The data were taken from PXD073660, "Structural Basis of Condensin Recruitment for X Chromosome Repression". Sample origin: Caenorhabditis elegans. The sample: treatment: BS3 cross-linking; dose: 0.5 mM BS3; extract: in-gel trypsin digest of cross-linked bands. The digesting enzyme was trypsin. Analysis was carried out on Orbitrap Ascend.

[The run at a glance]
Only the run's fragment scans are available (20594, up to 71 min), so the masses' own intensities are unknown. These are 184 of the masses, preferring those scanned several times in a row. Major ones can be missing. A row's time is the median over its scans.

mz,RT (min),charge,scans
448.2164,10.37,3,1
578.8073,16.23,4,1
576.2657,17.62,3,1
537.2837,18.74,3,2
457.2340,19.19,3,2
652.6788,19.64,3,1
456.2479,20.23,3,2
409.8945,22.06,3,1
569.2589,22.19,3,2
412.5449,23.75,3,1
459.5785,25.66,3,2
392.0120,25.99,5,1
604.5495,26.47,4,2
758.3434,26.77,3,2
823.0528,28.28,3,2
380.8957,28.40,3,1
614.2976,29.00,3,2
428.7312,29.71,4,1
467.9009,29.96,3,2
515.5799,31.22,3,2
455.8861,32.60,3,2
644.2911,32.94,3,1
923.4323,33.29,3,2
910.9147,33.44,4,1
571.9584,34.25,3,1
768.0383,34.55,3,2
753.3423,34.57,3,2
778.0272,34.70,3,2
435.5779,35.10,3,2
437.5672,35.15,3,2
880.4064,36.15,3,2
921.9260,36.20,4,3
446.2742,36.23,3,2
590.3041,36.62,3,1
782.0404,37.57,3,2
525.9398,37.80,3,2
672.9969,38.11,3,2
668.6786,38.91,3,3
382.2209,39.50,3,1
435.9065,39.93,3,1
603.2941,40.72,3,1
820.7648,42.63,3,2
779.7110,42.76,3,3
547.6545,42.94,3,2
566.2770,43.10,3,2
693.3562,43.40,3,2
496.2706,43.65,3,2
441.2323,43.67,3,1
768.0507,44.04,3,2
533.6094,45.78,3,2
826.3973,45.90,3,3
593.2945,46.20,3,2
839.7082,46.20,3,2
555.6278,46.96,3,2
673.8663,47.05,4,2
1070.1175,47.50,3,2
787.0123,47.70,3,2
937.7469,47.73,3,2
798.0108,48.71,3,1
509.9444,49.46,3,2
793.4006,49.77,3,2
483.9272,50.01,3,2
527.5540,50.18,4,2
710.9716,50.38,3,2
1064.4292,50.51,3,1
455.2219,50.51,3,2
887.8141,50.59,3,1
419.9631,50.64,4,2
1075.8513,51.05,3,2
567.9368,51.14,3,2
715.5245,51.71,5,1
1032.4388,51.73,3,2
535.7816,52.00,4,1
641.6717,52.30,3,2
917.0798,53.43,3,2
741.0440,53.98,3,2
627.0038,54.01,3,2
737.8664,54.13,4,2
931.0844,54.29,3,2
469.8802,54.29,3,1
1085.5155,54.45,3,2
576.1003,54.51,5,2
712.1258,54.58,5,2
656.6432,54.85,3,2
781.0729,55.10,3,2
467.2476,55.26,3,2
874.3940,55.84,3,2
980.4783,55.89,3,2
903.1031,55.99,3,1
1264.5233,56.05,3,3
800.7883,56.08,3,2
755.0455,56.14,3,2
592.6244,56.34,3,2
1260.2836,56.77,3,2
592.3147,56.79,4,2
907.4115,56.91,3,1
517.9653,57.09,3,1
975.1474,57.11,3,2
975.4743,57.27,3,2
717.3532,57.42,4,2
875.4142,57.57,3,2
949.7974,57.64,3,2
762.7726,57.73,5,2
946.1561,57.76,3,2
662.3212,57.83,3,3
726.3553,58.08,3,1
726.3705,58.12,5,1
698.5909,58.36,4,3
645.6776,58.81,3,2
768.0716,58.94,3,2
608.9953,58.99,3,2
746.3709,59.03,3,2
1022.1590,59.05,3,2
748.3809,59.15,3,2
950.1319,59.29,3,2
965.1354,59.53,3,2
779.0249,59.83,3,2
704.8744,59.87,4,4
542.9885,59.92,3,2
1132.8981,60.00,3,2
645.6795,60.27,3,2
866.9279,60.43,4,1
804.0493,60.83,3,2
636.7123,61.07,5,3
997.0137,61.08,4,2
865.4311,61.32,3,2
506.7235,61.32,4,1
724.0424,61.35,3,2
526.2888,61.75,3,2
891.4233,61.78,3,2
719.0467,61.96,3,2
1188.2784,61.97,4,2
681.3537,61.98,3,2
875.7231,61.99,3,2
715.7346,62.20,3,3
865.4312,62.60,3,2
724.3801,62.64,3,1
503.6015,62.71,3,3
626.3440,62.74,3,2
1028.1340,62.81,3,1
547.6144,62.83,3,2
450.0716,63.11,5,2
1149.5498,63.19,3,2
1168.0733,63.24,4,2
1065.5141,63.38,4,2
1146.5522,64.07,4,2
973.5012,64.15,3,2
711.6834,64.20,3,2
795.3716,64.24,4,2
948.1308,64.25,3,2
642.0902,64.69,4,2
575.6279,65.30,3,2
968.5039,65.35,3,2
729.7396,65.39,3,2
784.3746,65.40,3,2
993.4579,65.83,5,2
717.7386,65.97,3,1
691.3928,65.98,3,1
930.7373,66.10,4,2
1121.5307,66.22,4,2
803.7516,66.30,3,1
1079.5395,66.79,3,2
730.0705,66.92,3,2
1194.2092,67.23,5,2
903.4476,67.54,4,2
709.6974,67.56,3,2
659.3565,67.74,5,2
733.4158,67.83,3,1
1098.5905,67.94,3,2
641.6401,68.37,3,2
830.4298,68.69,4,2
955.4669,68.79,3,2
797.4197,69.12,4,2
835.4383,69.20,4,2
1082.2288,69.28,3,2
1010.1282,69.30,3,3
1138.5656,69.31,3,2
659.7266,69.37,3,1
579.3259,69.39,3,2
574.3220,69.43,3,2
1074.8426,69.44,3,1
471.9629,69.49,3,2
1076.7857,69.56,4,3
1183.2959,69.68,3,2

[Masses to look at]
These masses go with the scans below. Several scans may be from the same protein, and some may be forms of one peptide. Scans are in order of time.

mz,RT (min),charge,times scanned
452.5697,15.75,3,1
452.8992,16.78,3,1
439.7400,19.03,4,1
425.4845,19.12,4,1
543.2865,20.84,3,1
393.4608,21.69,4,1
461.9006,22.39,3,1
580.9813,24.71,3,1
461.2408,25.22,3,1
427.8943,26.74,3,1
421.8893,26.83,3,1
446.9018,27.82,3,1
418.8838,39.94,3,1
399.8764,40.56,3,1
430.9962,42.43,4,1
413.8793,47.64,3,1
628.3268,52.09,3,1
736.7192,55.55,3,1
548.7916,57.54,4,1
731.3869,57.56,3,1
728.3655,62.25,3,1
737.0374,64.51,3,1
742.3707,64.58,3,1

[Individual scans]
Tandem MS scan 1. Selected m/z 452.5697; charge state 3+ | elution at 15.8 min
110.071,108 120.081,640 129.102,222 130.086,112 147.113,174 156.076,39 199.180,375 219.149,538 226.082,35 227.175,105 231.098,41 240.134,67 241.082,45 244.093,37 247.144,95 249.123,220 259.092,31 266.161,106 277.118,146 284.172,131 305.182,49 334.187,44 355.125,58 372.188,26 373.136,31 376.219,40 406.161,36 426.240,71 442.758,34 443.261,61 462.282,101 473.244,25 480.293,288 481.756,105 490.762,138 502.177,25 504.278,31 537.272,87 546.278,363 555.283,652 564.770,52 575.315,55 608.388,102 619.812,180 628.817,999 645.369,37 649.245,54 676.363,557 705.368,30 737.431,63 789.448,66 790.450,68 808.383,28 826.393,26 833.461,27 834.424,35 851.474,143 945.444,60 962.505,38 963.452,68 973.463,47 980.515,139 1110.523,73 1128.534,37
Assignments:
mz,ion
147.113,y1
284.172,y2
480.293,y4
608.388,y5
737.431,y6
851.474,y7
426.240,y7++
980.515,y8
490.762,y8++
555.283,y9++
628.817,y10++
247.144,b2
973.463,b8
129.102,y1-H2O
130.086,y1-NH3
266.161,y2-H2O
462.282,y4-H2O
833.461,y7-H2O
962.505,y8-H2O
481.756,y8-H2O++
546.278,y9-H2O++
619.812,y10-H2O++
219.149,a2
226.082,internal-EN-H2O
231.098,internal-EE-CO
241.082,internal-EE-H2O
244.093,internal-EN
249.123,internal-FE-CO
259.092,internal-EE
277.118,internal-FE
334.187,internal-PVH
355.125,internal-EEN-H2O
372.188,internal-NEK
373.136,internal-EEN
406.161,internal-FEE
502.177,internal-EENE
110.071,imm. H
120.081,imm. F
Proposed peptide: VFEENEKPVHK
Assignment confidence: 0.99
From: Zinc finger protein sdc-3 (sdc-3, P34706)

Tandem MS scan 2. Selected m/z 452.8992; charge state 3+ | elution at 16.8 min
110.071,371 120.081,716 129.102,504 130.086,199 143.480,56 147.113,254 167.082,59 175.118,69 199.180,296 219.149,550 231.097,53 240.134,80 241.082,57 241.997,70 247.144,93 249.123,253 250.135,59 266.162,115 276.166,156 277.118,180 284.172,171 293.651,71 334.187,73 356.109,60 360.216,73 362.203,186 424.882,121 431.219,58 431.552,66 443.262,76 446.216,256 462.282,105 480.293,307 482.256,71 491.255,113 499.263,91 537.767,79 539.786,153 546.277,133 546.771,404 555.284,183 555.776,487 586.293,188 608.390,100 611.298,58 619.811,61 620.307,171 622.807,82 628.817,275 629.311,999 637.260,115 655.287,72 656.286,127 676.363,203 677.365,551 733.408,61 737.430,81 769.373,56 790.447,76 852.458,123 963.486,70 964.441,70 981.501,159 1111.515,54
Against scan 1, this peptide measures about 0.99 Da heavier. Shared peaks include scan 1's b2, y1, y2, y4, y5 and y6. Moved by the same mass, divided by the ion's charge: scan 1's y7 to 852.458, y8 to 981.501, y8++ to 491.255, y9++ to 555.776, y10++ to 629.311.
Assignments:
mz,ion
147.113,y1
284.172,y2
480.293,y4
608.390,y5
737.430,y6
852.458,y7
981.501,y8
491.255,y8++
555.776,y9++
629.311,y10++
247.144,b2
129.102,y1-H2O
130.086,y1-NH3
266.162,y2-H2O
462.282,y4-H2O
360.216,y6-H2O++
963.486,y8-H2O
546.771,y9-H2O++
620.307,y10-H2O++
219.149,a2
249.123,internal-FE-CO
277.118,internal-FE
334.187,internal-PVH
110.071,imm. H
120.081,imm. F
Proposed peptide: VFEEN[Deamidated]EKPVHK
Assignment confidence: 0.99
From: Zinc finger protein sdc-3 (sdc-3, P34706)

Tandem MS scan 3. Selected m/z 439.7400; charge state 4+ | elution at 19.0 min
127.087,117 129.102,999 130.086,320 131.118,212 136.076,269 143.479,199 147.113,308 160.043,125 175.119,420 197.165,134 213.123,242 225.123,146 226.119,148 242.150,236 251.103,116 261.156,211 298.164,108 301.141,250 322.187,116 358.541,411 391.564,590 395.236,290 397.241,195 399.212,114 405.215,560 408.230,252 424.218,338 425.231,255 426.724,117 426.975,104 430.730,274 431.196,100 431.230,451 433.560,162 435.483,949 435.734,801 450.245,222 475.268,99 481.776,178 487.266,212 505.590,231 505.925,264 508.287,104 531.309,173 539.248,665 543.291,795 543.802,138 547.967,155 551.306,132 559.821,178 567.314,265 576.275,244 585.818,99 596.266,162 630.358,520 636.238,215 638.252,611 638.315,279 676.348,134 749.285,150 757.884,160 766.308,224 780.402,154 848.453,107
Assignments:
mz,ion
147.113,y1
261.156,y2
424.218,y3
539.248,y4
638.315,y5
848.453,y7
585.818,y9++
757.884,y12++
505.590,y12+++
543.291,y13+++
780.402,b6
559.821,b9++
129.102,y1-H2O
130.086,y1-NH3
551.306,b9-NH3++
435.483,precursor-NH3++++
136.076,imm. Y
435.734,precursor-NH3++++ isotope
505.925,y12+++ isotope
Proposed peptide: KLSQEH[Carbamidomethyl]KPLVDYNK
Assignment confidence: 0.60
Other candidates: KLSQEHK[Carbamidomethyl]PLVDYNK - 0.10
From: Zinc finger protein sdc-3 (sdc-3, P34706), if the peptide is right

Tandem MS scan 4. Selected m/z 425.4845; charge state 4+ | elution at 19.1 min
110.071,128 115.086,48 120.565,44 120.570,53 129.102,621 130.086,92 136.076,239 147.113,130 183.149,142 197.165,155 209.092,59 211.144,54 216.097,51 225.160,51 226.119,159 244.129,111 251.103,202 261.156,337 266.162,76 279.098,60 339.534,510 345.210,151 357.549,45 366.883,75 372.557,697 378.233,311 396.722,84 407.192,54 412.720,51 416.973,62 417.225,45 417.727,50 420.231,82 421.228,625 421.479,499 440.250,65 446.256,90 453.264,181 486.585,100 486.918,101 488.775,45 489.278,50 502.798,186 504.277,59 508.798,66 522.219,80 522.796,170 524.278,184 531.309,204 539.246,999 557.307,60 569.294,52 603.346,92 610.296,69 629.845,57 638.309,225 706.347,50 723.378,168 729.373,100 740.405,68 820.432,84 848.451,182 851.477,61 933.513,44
Assignments:
mz,ion
147.113,y1
261.156,y2
539.246,y4
638.309,y5
848.451,y7
488.775,y8++
557.307,y9++
729.373,y12++
486.585,y12+++
524.278,y13+++
723.378,b6
851.477,b7
531.309,b9++
129.102,y1-H2O
130.086,y1-NH3
244.129,y2-NH3
407.192,y3-NH3
522.219,y4-NH3
225.160,b2-NH3
440.250,b4-NH3
569.294,b5-NH3
706.347,b6-NH3
417.727,b7-NH3++
522.796,b9-NH3++
629.845,b11-NH3++
421.228,precursor-NH3++++
183.149,internal-PL-CO
211.144,internal-PL
216.097,internal-SQ
251.103,internal-DY-CO
266.162,internal-HK
279.098,internal-DY
110.071,imm. H
136.076,imm. Y
421.479,precursor-NH3++++ isotope
486.918,y12+++ isotope
489.278,y8++ isotope
Proposed peptide: KLSQEHKPLVDYNK
Assignment confidence: 0.99
From: Zinc finger protein sdc-3 (sdc-3, P34706)

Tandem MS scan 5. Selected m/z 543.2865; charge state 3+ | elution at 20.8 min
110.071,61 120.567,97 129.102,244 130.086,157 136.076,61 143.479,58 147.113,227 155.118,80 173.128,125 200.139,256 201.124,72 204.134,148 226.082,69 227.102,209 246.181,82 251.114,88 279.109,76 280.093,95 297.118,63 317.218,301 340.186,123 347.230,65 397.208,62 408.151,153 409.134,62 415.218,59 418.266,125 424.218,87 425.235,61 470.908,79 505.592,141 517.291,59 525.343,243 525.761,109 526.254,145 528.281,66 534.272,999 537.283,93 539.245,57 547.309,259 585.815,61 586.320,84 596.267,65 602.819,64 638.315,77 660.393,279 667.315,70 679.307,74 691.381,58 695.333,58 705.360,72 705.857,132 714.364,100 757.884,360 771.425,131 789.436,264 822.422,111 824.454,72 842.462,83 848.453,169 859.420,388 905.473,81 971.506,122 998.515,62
Against scan 4, the neutral mass is about 71.07 Da lighter. Shared peaks include scan 4's y1, y4, y5 and y7.
Assignments:
mz,ion
147.113,y1
424.218,y3
539.245,y4
638.315,y5
848.453,y7
517.291,y8++
585.815,y9++
714.364,y11++
757.884,y12++
505.592,y12+++
201.124,b2
602.819,b10++
129.102,y1-H2O
130.086,y1-NH3
705.360,y11-H2O++
705.857,y11-NH3++
173.128,a2
537.283,precursor-H2O+++
110.071,imm. H
136.076,imm. Y
586.320,y9++ isotope
Proposed peptide: LSQEHK[Carbamidomethyl]PLVDYNK
Assignment confidence: 0.50
Other candidates: LSQEH[Carbamidomethyl]KPLVDYNK - 0.10; LSQEHKPLVD[Carbamidomethyl]YNK - 0.05
From: Zinc finger protein sdc-3 (sdc-3, P34706), if the peptide is right

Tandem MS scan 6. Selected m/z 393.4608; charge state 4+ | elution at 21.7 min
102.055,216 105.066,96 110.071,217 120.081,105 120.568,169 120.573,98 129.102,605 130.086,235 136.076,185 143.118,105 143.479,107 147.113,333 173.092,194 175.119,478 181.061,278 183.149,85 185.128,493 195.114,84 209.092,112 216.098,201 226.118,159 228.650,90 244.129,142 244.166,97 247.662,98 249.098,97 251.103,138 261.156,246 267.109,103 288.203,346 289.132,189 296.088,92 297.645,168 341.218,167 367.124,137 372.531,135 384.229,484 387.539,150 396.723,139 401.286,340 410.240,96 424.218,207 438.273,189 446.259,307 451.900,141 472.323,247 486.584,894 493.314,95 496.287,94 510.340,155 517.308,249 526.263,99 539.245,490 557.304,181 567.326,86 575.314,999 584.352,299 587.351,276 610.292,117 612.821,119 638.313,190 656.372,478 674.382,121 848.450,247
Compared with scan 4, the neutral mass is about 128.09 Da lighter. Recurring here: scan 4's y1, y2, y4, y5, y7, y9++ and y12+++.
Assignments:
mz,ion
147.113,y1
261.156,y2
424.218,y3
539.245,y4
638.313,y5
848.450,y7
557.304,y9++
486.584,y12+++
129.102,y1-H2O
130.086,y1-NH3
244.129,y2-NH3
612.821,y10-H2O++
102.055,imm. E
110.071,imm. H
136.076,imm. Y
Proposed peptide: LSQEHKPLVDYNK
Assignment confidence: 0.99
From: Zinc finger protein sdc-3 (sdc-3, P34706)

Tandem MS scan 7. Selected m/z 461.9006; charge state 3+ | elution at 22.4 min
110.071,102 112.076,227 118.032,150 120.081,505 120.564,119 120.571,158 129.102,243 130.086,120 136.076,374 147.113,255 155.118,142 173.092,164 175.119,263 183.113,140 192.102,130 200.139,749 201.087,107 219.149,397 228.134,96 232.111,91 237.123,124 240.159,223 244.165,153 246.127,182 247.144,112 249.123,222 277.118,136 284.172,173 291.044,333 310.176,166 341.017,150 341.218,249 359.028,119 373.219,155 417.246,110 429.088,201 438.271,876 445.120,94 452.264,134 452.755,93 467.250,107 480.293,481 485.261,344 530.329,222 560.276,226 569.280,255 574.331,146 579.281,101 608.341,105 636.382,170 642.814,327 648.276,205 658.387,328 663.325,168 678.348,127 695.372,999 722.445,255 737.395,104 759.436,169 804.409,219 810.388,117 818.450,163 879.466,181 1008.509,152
Against scan 1, this peptide measures about 27.99 Da heavier. Recurring here: that scan's b2, y1, y2 and y4. Shifted by that mass, divided by the ion's charge: scan 1's y5 to 636.382, y7 to 879.466, y8 to 1008.509, y9++ to 569.280, y10++ to 642.814.
Assignments:
mz,ion
147.113,y1
284.172,y2
480.293,y4
636.382,y5
879.466,y7
1008.509,y8
569.280,y9++
642.814,y10++
247.144,b2
129.102,y1-H2O
130.086,y1-NH3
560.276,y9-H2O++
219.149,a2
110.071,imm. H
120.081,imm. F
Proposed peptide: VFEENEK[Formyl]PVHK
Assignment confidence: 0.90
From: Zinc finger protein sdc-3 (sdc-3, P34706)

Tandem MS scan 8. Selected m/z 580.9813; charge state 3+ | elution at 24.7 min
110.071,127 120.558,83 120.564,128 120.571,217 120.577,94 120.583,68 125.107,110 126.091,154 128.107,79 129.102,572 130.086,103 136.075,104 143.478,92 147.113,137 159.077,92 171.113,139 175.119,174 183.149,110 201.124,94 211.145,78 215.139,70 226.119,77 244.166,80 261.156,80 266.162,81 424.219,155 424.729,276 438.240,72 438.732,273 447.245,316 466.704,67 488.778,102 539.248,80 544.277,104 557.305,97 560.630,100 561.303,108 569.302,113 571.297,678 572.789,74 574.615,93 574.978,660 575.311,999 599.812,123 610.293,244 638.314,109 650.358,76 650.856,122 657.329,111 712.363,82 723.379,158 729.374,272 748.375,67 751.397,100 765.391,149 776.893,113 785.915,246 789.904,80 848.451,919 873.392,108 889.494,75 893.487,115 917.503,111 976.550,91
Compared with scan 4, this peptide measures about 42.01 Da heavier. Shared peaks include scan 4's y1, y2, y4, y5, y7, y8++, y9++ and y12++. Shifted by that mass: that scan's b6 to 765.391, b7 to 893.487.
Assignments:
mz,ion
147.113,y1
261.156,y2
424.219,y3
539.248,y4
638.314,y5
751.397,y6
848.451,y7
424.729,y7++
976.550,y8
488.778,y8++
557.305,y9++
729.374,y12++
785.915,y13++
171.113,b1
765.391,b6
893.487,b7
447.245,b7++
129.102,y1-H2O
130.086,y1-NH3
438.240,b7-H2O++
438.732,b7-NH3++
650.358,b11-H2O++
574.978,precursor-H2O+++
575.311,precursor-NH3+++
183.149,internal-PL-CO
201.124,internal-LS
211.145,internal-PL
266.162,internal-HK
110.071,imm. H
136.075,imm. Y
650.856,b11-H2O++ isotope
Proposed peptide: [Acetyl]-KLSQEHKPLVDYNK
Assignment confidence: 0.85
Other candidates: K[Acetyl]LSQEHKPLVDYNK - 0.05
From: Zinc finger protein sdc-3 (sdc-3, P34706)

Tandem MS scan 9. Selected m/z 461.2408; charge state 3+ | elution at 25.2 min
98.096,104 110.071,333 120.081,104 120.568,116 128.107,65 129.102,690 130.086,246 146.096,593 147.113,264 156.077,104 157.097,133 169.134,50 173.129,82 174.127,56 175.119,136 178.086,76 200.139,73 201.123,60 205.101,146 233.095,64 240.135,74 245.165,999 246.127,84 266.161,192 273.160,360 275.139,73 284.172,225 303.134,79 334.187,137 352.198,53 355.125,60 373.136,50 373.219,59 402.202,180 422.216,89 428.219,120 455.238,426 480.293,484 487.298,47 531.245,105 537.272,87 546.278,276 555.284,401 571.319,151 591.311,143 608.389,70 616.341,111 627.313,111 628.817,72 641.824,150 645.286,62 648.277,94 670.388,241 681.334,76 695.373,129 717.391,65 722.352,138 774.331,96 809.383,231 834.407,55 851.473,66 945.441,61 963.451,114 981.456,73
Relative to scan 1, this peptide measures about 26.01 Da heavier. Shared peaks include that scan's y1, y2, y4, y5, y7, y9++ and y10++. Moved by the same mass: scan 1's b2 to 273.160.
Assignments:
mz,ion
147.113,y1
284.172,y2
480.293,y4
608.389,y5
851.473,y7
555.284,y9++
628.817,y10++
273.160,b2
402.202,b3
531.245,b4
645.286,b5
774.331,b6
129.102,y1-H2O
130.086,y1-NH3
266.161,y2-H2O
546.278,y9-H2O++
98.096,a1
245.165,a2
455.238,precursor-H2O+++
334.187,internal-PVH
355.125,internal-EEN-H2O
373.136,internal-EEN
110.071,imm. H
120.081,imm. F
Proposed peptide: [Delta:H(2)C(2)]-VFEENEKPVHK
Assignment confidence: 0.80
From: Zinc finger protein sdc-3 (sdc-3, P34706), if the peptide is right

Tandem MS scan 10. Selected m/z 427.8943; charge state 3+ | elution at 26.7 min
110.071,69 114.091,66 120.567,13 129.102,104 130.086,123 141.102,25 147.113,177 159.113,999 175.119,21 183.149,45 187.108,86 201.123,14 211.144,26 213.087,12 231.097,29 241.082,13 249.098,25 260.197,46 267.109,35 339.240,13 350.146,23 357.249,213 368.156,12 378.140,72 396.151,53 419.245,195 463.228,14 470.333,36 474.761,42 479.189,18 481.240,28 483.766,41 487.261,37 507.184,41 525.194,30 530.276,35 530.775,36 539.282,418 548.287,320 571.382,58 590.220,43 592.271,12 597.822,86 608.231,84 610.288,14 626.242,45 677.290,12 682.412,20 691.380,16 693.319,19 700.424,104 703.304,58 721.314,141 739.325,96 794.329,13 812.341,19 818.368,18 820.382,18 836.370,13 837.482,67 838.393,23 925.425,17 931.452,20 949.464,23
Assignments:
mz,ion
147.113,y1
260.197,y2
357.249,y3
470.333,y4
571.382,y5
700.424,y6
837.482,y7
419.245,y7++
483.766,y8++
548.287,y9++
597.822,y10++
187.108,b2
812.341,b7
925.425,b8
129.102,y1-H2O
130.086,y1-NH3
339.240,y3-H2O
682.412,y6-H2O
474.761,y8-H2O++
539.282,y9-H2O++
794.329,b7-H2O
159.113,a2
183.149,internal-LP-CO
211.144,internal-LP
213.087,internal-ET-H2O
231.097,internal-ET
249.098,internal-EH-H2O
267.109,internal-EH
350.146,internal-HET-H2O
368.156,internal-HET
378.140,internal-EEH-H2O
396.151,internal-EEH
481.240,internal-HETL
525.194,internal-EEHE
110.071,imm. H
Proposed peptide: SVEEHETLPLK
Assignment confidence: 0.99
From: Zinc finger protein sdc-3 (sdc-3, P34706)

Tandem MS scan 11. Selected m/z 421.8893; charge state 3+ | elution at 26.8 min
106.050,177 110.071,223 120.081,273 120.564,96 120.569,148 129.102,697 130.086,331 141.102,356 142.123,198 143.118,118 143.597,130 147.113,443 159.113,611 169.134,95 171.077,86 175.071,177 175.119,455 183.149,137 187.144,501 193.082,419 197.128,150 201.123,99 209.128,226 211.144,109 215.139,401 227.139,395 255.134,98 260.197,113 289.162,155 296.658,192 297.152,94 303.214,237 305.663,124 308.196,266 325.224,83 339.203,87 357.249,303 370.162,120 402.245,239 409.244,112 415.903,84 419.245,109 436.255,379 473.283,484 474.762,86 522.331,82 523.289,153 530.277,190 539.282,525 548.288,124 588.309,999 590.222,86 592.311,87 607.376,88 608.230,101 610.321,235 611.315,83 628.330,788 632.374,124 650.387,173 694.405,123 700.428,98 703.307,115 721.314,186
Compared with scan 10, this peptide measures about 18.01 Da lighter. Recurring here: that scan's y1, y2, y3, y6 and y7++. Moved by the same mass, divided by the ion's charge: that scan's y8++ to 474.762, y9++ to 539.282.
Assignments:
mz,ion
147.113,y1
260.197,y2
357.249,y3
700.428,y6
419.245,y7++
474.762,y8++
539.282,y9++
129.102,y1-H2O
130.086,y1-NH3
530.277,y9-H2O++
159.113,a2
110.071,imm. H
Proposed peptide: SVEE[Dehydrated]HETLPLK
Assignment confidence: 0.60
Other candidates: SVE[Dehydrated]EHETLPLK - 0.15; S[Dehydrated]VEEHETLPLK - 0.10
From: Zinc finger protein sdc-3 (sdc-3, P34706)

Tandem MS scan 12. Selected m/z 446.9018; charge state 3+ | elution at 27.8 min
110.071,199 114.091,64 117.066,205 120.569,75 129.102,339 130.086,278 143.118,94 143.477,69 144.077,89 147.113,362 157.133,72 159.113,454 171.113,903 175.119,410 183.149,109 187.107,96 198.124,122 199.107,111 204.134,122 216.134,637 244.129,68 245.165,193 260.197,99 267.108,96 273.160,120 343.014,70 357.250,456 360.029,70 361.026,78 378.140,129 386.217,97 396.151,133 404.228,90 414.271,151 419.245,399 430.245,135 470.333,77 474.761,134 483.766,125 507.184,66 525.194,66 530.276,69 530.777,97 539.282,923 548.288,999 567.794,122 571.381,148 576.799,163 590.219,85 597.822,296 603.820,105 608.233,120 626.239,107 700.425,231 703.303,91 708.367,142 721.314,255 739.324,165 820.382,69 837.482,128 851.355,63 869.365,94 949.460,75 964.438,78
Against scan 10, this peptide measures about 57.02 Da heavier. Recurring here: scan 10's y4, y5, y6, y7, y7++, y8++, y9++ and y10++. Shifted by that mass: that scan's b2 to 244.129, b7 to 869.365.
Assignments:
mz,ion
147.113,y1
260.197,y2
357.250,y3
470.333,y4
571.381,y5
700.425,y6
837.482,y7
419.245,y7++
483.766,y8++
548.288,y9++
597.822,y10++
244.129,b2
869.365,b7
129.102,y1-H2O
130.086,y1-NH3
474.761,y8-H2O++
539.282,y9-H2O++
851.355,b7-H2O
964.438,b8-H2O
117.066,a1
216.134,a2
267.108,internal-EH
378.140,internal-EEH-H2O
396.151,internal-EEH
525.194,internal-EEHE
110.071,imm. H
Proposed peptide: [Carbamidomethyl]-SVEEHETLPLK
Assignment confidence: 0.75
Other candidates: SVE[Carbamidomethyl]EHETLPLK - 0.05
From: Zinc finger protein sdc-3 (sdc-3, P34706), if the peptide is right

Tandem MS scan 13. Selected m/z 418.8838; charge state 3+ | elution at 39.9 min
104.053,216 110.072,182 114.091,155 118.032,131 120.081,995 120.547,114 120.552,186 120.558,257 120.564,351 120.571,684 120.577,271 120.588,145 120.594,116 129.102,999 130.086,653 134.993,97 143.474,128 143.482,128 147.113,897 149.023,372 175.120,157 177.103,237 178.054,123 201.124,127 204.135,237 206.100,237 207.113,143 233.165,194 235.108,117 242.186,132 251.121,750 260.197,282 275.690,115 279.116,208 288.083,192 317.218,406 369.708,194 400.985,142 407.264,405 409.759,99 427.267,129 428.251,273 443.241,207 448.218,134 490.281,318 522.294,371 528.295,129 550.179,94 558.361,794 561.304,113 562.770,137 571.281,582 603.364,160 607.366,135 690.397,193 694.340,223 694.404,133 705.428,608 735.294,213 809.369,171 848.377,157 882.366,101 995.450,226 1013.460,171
Assignments:
mz,ion
147.113,y1
260.197,y2
407.264,y3
204.135,y3++
522.294,y4
694.340,y5
809.369,y6
1013.460,y8
571.281,y9++
242.186,b2
561.304,b5
848.377,b7
995.450,b8
129.102,y1-H2O
130.086,y1-NH3
562.770,y9-NH3++
448.218,internal-KGFD
550.179,internal-FDD[Carbamidomethyl]D
120.081,imm. F
Proposed peptide: IKGFDD[Carbamidomethyl]DFIK
Assignment confidence: 0.70
From: Zinc finger protein sdc-3 (sdc-3, P34706), if the peptide is right

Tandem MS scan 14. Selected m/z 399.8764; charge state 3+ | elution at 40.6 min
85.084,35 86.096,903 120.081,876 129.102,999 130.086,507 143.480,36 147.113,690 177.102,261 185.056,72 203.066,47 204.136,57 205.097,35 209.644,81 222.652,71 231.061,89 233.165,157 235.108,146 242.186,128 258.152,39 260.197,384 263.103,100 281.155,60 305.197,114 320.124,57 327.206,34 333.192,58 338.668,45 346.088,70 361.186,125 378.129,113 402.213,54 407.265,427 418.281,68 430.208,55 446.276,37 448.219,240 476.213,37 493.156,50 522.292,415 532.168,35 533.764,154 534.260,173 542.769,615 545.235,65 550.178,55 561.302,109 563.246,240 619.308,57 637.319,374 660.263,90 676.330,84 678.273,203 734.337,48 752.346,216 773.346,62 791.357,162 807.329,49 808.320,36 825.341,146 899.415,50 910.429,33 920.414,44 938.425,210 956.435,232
Assignments:
mz,ion
147.113,y1
260.197,y2
407.265,y3
204.136,y3++
522.292,y4
637.319,y5
752.346,y6
899.415,y7
956.435,y8
542.769,y9++
242.186,b2
446.276,b4
561.302,b5
281.155,b5++
676.330,b6
338.668,b6++
791.357,b7
938.425,b8
129.102,y1-H2O
130.086,y1-NH3
619.308,y5-H2O
734.337,y6-H2O
533.764,y9-H2O++
534.260,y9-NH3++
773.346,b7-H2O
920.414,b8-H2O
418.281,a4
910.429,a8
177.102,internal-GF-CO
203.066,internal-DD-CO
205.097,internal-GF
231.061,internal-DD
235.108,internal-FD-CO
263.103,internal-FD
320.124,internal-GFD
333.192,internal-KGF
346.088,internal-DDD
378.129,internal-FDD
448.219,internal-KGFD
493.156,internal-FDDD
86.096,imm. L/I
120.081,imm. F
Proposed peptide: IKGFDDDFIK
Assignment confidence: 0.99
From: Zinc finger protein sdc-3 (sdc-3, P34706)

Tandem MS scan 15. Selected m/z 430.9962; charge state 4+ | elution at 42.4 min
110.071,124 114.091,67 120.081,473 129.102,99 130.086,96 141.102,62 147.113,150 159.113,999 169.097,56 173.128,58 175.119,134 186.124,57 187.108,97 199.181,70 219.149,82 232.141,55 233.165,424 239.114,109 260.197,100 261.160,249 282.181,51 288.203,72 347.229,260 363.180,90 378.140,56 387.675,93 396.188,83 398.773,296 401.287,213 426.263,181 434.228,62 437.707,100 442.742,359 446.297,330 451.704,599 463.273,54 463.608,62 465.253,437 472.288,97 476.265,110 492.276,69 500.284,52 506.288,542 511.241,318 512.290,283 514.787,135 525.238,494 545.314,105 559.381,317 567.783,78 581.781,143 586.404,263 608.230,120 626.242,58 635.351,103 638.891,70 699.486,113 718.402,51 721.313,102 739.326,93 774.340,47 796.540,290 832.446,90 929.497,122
Relative to scan 10, this peptide measures about 439.29 Da heavier. Shared peaks include scan 10's b2. Moved by the same mass, divided by the ion's charge: scan 10's y1 to 586.404 (y4 here), y2 to 699.486 (y5 here), y3 to 796.540 (y6 here), y7++ to 638.891 (y10++ here).
Assignments:
mz,ion
175.119,y1
288.203,y2
401.287,y3
586.404,y4
699.486,y5
796.540,y6
398.773,y6++
638.891,y10++
426.263,y10+++
512.290,y12+++
545.314,y13+++
187.108,b2
169.097,b2-H2O
159.113,a2
110.071,imm. H
Proposed peptide: SVEEHETLPLK[Carbamidomethyl]IIR
Assignment confidence: 0.90
From: Zinc finger protein sdc-3 (sdc-3, P34706)

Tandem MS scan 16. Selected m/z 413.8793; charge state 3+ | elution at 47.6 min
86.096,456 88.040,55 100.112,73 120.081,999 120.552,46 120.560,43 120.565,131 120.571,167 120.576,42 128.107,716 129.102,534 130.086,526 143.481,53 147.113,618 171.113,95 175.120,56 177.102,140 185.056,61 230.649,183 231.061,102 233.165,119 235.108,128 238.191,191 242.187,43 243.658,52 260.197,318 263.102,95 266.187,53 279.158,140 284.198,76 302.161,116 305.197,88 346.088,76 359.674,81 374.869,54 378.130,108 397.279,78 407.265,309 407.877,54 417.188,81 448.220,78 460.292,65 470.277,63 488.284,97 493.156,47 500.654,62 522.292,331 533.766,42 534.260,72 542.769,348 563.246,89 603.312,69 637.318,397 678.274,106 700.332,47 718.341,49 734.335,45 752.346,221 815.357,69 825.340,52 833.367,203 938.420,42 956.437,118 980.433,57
Relative to scan 14, the neutral mass is about 42.01 Da heavier. The peaks in common include scan 14's y1, y2, y3, y4, y5, y6, y8 and y9++. Moved by the same mass, divided by the ion's charge: scan 14's b2 to 284.198, b4 to 488.284, b5 to 603.312, b5++ to 302.161, b6 to 718.341.
Assignments:
mz,ion
147.113,y1
260.197,y2
407.265,y3
522.292,y4
637.318,y5
752.346,y6
956.437,y8
542.769,y9++
284.198,b2
171.113,b3++
488.284,b4
603.312,b5
302.161,b5++
718.341,b6
359.674,b6++
833.367,b7
417.188,b7++
980.433,b8
129.102,y1-H2O
130.086,y1-NH3
242.187,y2-H2O
734.335,y6-H2O
938.420,y8-H2O
533.766,y9-H2O++
534.260,y9-NH3++
266.187,b2-H2O
470.277,b4-H2O
700.332,b6-H2O
815.357,b7-H2O
128.107,a1
460.292,a4
407.877,precursor-H2O+++
231.061,internal-DD
235.108,internal-FD-CO
263.102,internal-FD
346.088,internal-DDD
378.130,internal-FDD
448.220,internal-KGFD
493.156,internal-FDDD
86.096,imm. L/I
88.040,imm. D
120.081,imm. F
Proposed peptide: [Acetyl]-IKGFDDDFIK
Assignment confidence: 0.85
From: Zinc finger protein sdc-3 (sdc-3, P34706)

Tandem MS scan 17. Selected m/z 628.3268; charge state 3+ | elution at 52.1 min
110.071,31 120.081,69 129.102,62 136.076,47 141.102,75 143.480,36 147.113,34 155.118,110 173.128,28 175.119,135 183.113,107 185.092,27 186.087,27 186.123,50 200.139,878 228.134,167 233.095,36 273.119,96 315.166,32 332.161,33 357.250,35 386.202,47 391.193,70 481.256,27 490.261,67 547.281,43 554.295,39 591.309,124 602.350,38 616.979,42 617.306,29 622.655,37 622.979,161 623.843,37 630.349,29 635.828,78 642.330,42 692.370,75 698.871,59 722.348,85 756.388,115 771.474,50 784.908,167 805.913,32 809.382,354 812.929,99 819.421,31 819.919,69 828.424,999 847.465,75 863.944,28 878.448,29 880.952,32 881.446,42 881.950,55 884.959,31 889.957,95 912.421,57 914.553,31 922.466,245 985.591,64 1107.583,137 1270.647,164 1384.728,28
Assignments:
mz,ion
175.119,y1
391.193,y3
490.261,y4
591.309,y5
722.348,y6
809.382,y7
922.466,y8
1107.583,y9
554.295,y9++
1270.647,y10
635.828,y10++
692.370,y11++
784.908,y13++
828.424,y14++
884.959,y15++
228.134,b2
315.166,b3
481.256,b8++
273.119,y2-NH3
819.421,y14-H2O++
200.139,a2
622.655,precursor-NH3+++
186.087,internal-GQ
233.095,internal-MT
386.202,internal-ISGQ
136.076,imm. Y
Proposed peptide: NISGQIYK[Carbamidomethyl]ISMTVTDR
Assignment confidence: 0.90
From: Zinc finger protein sdc-3 (sdc-3, P34706)

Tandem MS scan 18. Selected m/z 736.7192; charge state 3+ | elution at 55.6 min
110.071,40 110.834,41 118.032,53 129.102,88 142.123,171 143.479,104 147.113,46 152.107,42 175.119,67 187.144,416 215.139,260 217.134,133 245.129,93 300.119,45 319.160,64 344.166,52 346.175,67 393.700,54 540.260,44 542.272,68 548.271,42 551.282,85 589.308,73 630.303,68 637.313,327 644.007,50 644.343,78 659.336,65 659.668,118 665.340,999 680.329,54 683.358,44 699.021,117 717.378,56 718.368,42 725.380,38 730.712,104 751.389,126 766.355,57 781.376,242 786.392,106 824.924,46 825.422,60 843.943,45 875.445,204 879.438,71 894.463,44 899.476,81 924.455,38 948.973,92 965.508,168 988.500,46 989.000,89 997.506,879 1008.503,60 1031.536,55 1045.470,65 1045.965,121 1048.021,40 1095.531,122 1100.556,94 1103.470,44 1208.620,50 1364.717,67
Assignments:
mz,ion
147.113,y1
551.282,y4
680.329,y5
781.376,y6
894.463,y7
1008.503,y8
1095.531,y9
548.271,y9++
1208.620,y10
1364.717,y12
751.389,y13++
824.924,y14++
875.445,y15++
948.973,y16++
997.506,y17++
665.340,y17+++
1048.021,y18++
699.021,y18+++
215.139,b2
129.102,y1-H2O
717.378,y6-CH4SO
1031.536,y9-CH4SO
965.508,y17-CH4SO++
988.500,y17-H2O++
989.000,y17-NH3++
187.144,a2
730.712,precursor-H2O+++
217.134,internal-PF-CO
245.129,internal-PF
346.175,internal-TPF
630.303,internal-PFTFH
110.071,imm. H
825.422,y14++ isotope
Proposed peptide: ITPFTFHGVISNITEM[Oxidation]KEK
Assignment confidence: 0.99
From: Zinc finger protein sdc-3 (sdc-3, P34706)

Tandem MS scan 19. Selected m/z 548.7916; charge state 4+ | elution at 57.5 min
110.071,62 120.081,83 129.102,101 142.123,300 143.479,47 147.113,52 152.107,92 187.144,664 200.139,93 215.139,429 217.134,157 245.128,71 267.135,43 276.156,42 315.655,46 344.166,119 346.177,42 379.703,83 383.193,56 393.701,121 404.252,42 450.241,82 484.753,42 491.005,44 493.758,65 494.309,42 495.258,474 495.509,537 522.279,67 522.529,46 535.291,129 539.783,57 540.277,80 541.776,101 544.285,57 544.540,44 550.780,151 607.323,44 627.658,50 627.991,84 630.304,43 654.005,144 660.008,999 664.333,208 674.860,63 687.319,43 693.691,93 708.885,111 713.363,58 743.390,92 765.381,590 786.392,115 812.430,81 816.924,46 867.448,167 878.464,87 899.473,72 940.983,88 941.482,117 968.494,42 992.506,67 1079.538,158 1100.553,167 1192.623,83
Against scan 18, this peptide measures about 16.00 Da lighter. The peaks in common include that scan's b2 and y1. Shifted by that mass: that scan's y4 to 535.291, y5 to 664.333, y6 to 765.381, y7 to 878.464, y8 to 992.506.
Assignments:
mz,ion
147.113,y1
276.156,y2
404.252,y3
535.291,y4
664.333,y5
765.381,y6
383.193,y6++
878.464,y7
992.506,y8
1079.538,y9
540.277,y9++
1192.623,y10
674.860,y12++
450.241,y12+++
743.390,y13++
816.924,y14++
867.448,y15++
940.983,y16++
627.658,y16+++
660.008,y17+++
495.258,y17++++
693.691,y18+++
215.139,b2
129.102,y1-H2O
187.144,a2
544.285,precursor-H2O++++
544.540,precursor-NH3++++
217.134,internal-PF-CO
245.128,internal-PF
346.177,internal-TPF
630.304,internal-PFTFH
110.071,imm. H
120.081,imm. F
495.509,y17++++ isotope
627.991,y16+++ isotope
941.482,y16++ isotope
Proposed peptide: ITPFTFHGVISNITEMKEK
Assignment confidence: 0.99
From: Zinc finger protein sdc-3 (sdc-3, P34706)

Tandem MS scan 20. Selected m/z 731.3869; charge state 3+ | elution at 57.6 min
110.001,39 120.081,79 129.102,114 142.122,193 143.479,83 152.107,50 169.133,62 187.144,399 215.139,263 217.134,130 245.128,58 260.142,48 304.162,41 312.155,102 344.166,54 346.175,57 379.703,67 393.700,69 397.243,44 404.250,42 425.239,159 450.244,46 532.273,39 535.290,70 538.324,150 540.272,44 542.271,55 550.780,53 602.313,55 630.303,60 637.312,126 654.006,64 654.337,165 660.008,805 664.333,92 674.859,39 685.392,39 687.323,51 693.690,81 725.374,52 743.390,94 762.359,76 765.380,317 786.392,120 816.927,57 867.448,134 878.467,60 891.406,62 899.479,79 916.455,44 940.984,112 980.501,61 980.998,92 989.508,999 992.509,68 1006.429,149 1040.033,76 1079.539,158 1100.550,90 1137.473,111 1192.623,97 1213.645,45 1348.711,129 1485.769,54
The same neutral mass as scan 19, at another charge and at about the same time. Recurring here: that scan's y10, y12++, y13++, y14++, y15++, y16++, y17+++ and y18+++.
Assignments:
mz,ion
404.250,y3
535.290,y4
664.333,y5
765.380,y6
878.467,y7
992.509,y8
1079.539,y9
540.272,y9++
1192.623,y10
1348.711,y12
674.859,y12++
1485.769,y13
743.390,y13++
816.927,y14++
867.448,y15++
940.984,y16++
989.508,y17++
660.008,y17+++
1040.033,y18++
693.690,y18+++
215.139,b2
129.102,y1-H2O
980.501,y17-H2O++
980.998,y17-NH3++
187.144,a2
217.134,internal-PF-CO
245.128,internal-PF
260.142,internal-MK
346.175,internal-TPF
630.303,internal-PFTFH
687.323,internal-PFTFHG
120.081,imm. F
Proposed peptide: ITPFTFHGVISNITEMKEK
Assignment confidence: 0.99
From: Zinc finger protein sdc-3 (sdc-3, P34706)

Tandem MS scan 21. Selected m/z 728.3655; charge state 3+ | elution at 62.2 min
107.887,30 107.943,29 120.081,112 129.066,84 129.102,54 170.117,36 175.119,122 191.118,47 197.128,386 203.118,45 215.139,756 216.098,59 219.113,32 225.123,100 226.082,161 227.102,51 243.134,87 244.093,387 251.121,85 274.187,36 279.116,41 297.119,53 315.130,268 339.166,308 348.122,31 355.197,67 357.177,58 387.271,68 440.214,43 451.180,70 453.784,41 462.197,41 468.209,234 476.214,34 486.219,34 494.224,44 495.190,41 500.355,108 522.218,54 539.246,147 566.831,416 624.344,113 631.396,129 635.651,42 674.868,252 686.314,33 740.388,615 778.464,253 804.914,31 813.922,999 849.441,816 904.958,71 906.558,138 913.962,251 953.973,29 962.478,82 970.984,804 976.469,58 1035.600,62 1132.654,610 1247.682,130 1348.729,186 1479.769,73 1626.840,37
Assignments:
mz,ion
175.119,y1
274.187,y2
387.271,y3
500.355,y4
631.396,y5
778.464,y6
906.558,y7
453.784,y7++
1035.600,y8
1132.654,y9
566.831,y9++
1247.682,y10
624.344,y10++
1348.729,y11
674.868,y11++
1479.769,y12
740.388,y12++
1626.840,y13
813.922,y13++
849.441,y14++
913.962,y15++
970.984,y16++
243.134,b2
357.177,b3
486.219,b4
804.914,y13-H2O++
904.958,y15-H2O++
962.478,y16-NH3++
225.123,b2-H2O
339.166,b3-H2O
468.209,b4-H2O
539.246,b5-H2O
686.314,b6-H2O
215.139,a2
191.118,internal-AF-CO
216.098,internal-NE-CO
219.113,internal-AF
226.082,internal-NE-H2O
227.102,internal-PE
244.093,internal-NE
251.121,internal-FM-CO
279.116,internal-FM
297.119,internal-NEA-H2O
315.130,internal-NEA
348.122,internal-MTD
355.197,internal-PEK
462.197,internal-NEAF
495.190,internal-FMTD
120.081,imm. F
Proposed peptide: EINEAFMTDPEKFMLLVR
Assignment confidence: 0.99
From: Zinc finger protein sdc-3 (sdc-3, P34706)

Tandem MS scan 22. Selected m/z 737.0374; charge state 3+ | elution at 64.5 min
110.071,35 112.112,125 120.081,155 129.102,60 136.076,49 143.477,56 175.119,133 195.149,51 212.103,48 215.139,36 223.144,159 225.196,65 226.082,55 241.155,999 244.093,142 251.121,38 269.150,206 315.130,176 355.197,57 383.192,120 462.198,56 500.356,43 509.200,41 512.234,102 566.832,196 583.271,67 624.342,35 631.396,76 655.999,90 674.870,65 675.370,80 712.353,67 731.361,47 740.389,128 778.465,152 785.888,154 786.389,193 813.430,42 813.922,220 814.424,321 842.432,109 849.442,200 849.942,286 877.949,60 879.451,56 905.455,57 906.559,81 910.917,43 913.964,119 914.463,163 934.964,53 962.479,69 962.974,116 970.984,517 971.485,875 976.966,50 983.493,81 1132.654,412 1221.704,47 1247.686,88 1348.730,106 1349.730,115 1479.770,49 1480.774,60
Against scan 21, the neutral mass is about 26.02 Da heavier. Shared peaks include scan 21's y11, y11++, y12, y12++, y13++, y14++, y15++ and y16++. Moved by the same mass: that scan's b2 to 269.150, b3 to 383.192, b4 to 512.234.
Assignments:
mz,ion
175.119,y1
500.356,y4
631.396,y5
778.465,y6
906.559,y7
1132.654,y9
566.832,y9++
1247.686,y10
624.342,y10++
1348.730,y11
674.870,y11++
1479.770,y12
740.389,y12++
813.922,y13++
849.442,y14++
913.964,y15++
970.984,y16++
269.150,b2
383.192,b3
512.234,b4
583.271,b5
905.455,y15-NH3++
962.479,y16-NH3++
241.155,a2
355.197,a3
731.361,precursor-NH3+++
226.082,internal-NE-H2O
244.093,internal-NE
315.130,internal-NEA
462.198,internal-NEAF
120.081,imm. F
675.370,y11++ isotope
814.424,y13++ isotope
849.942,y14++ isotope
914.463,y15++ isotope
962.974,y16-NH3++ isotope
971.485,y16++ isotope
1349.730,y11 isotope
1480.774,y12 isotope
Proposed peptide: [Delta:H(2)C(2)]-EINEAFMTDPEKFMLLVR
Assignment confidence: 0.90
From: Zinc finger protein sdc-3 (sdc-3, P34706)

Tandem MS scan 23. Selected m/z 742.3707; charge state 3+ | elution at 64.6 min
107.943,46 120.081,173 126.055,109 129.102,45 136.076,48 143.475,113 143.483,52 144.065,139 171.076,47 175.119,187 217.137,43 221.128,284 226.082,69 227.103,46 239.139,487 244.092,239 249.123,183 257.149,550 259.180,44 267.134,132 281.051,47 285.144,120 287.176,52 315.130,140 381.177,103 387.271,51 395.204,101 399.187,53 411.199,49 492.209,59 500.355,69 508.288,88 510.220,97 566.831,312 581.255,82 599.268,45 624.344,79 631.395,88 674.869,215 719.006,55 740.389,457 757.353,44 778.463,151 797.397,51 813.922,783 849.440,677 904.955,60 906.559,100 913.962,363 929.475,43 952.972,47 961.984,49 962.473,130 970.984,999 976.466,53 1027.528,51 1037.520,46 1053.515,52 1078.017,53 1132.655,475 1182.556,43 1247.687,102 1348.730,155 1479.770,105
Assignments:
mz,ion
175.119,y1
387.271,y3
500.355,y4
631.395,y5
778.463,y6
906.559,y7
1132.655,y9
566.831,y9++
1247.687,y10
624.344,y10++
1348.730,y11
674.869,y11++
1479.770,y12
740.389,y12++
813.922,y13++
849.440,y14++
913.962,y15++
970.984,y16++
1027.528,y17++
285.144,b2
399.187,b3
599.268,b5
976.466,b16++
904.955,y15-H2O++
961.984,y16-H2O++
962.473,y16-NH3++
267.134,b2-H2O
381.177,b3-H2O
510.220,b4-H2O
581.255,b5-H2O
144.065,a1
257.149,a2
226.082,internal-NE-H2O
227.103,internal-PE
244.092,internal-NE
315.130,internal-NEA
120.081,imm. F
Proposed peptide: [Acetyl]-EINEAFMTDPEKFMLLVR
Assignment confidence: 0.50
From: Zinc finger protein sdc-3 (sdc-3, P34706), if the peptide is right

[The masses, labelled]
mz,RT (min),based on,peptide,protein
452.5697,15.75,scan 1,VFEENEKPVHK,sdc-3
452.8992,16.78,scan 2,VFEEN[Deamidated]EKPVHK,sdc-3
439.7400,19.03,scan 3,KLSQEH[Carbamidomethyl]KPLVDYNK (uncertain),"sdc-3, if the peptide is right"
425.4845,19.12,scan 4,KLSQEHKPLVDYNK,sdc-3
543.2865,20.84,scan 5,LSQEHK[Carbamidomethyl]PLVDYNK (uncertain),"sdc-3, if the peptide is right"
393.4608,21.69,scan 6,LSQEHKPLVDYNK,sdc-3
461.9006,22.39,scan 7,VFEENEK[Formyl]PVHK,sdc-3
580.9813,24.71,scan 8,[Acetyl]-KLSQEHKPLVDYNK (site uncertain),sdc-3
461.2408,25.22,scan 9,[Delta:H(2)C(2)]-VFEENEKPVHK (uncertain),"sdc-3, if the peptide is right"
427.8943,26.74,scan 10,SVEEHETLPLK,sdc-3
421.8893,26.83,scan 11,SVEE[Dehydrated]HETLPLK (site uncertain),sdc-3
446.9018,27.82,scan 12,[Carbamidomethyl]-SVEEHETLPLK (uncertain),"sdc-3, if the peptide is right"
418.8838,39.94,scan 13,IKGFDD[Carbamidomethyl]DFIK (uncertain),"sdc-3, if the peptide is right"
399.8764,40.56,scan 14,IKGFDDDFIK,sdc-3
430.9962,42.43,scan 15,SVEEHETLPLK[Carbamidomethyl]IIR,sdc-3
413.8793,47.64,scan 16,[Acetyl]-IKGFDDDFIK,sdc-3
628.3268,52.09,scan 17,NISGQIYK[Carbamidomethyl]ISMTVTDR,sdc-3
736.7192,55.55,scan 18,ITPFTFHGVISNITEM[Oxidation]KEK,sdc-3
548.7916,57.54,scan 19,ITPFTFHGVISNITEMKEK,sdc-3
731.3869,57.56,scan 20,ITPFTFHGVISNITEMKEK,sdc-3
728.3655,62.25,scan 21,EINEAFMTDPEKFMLLVR,sdc-3
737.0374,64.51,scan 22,[Delta:H(2)C(2)]-EINEAFMTDPEKFMLLVR,sdc-3
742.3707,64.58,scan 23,[Acetyl]-EINEAFMTDPEKFMLLVR (only a guess),"sdc-3, if the peptide is right"

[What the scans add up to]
- Scans 1, 2, 4, 6, 7, 8, 10, 11, 14, 15, 16, 17, 18, 19, 20, 21 and 22: 9 peptides of Zinc finger protein sdc-3 (sdc-3, P34706). These scans cover residues 1788-1812, 1822-1839, 1846-1871, 1879-1892 and 1910-1928 of its 2150 residues. Scans 3, 5, 9, 12, 13 and 23 may belong here too.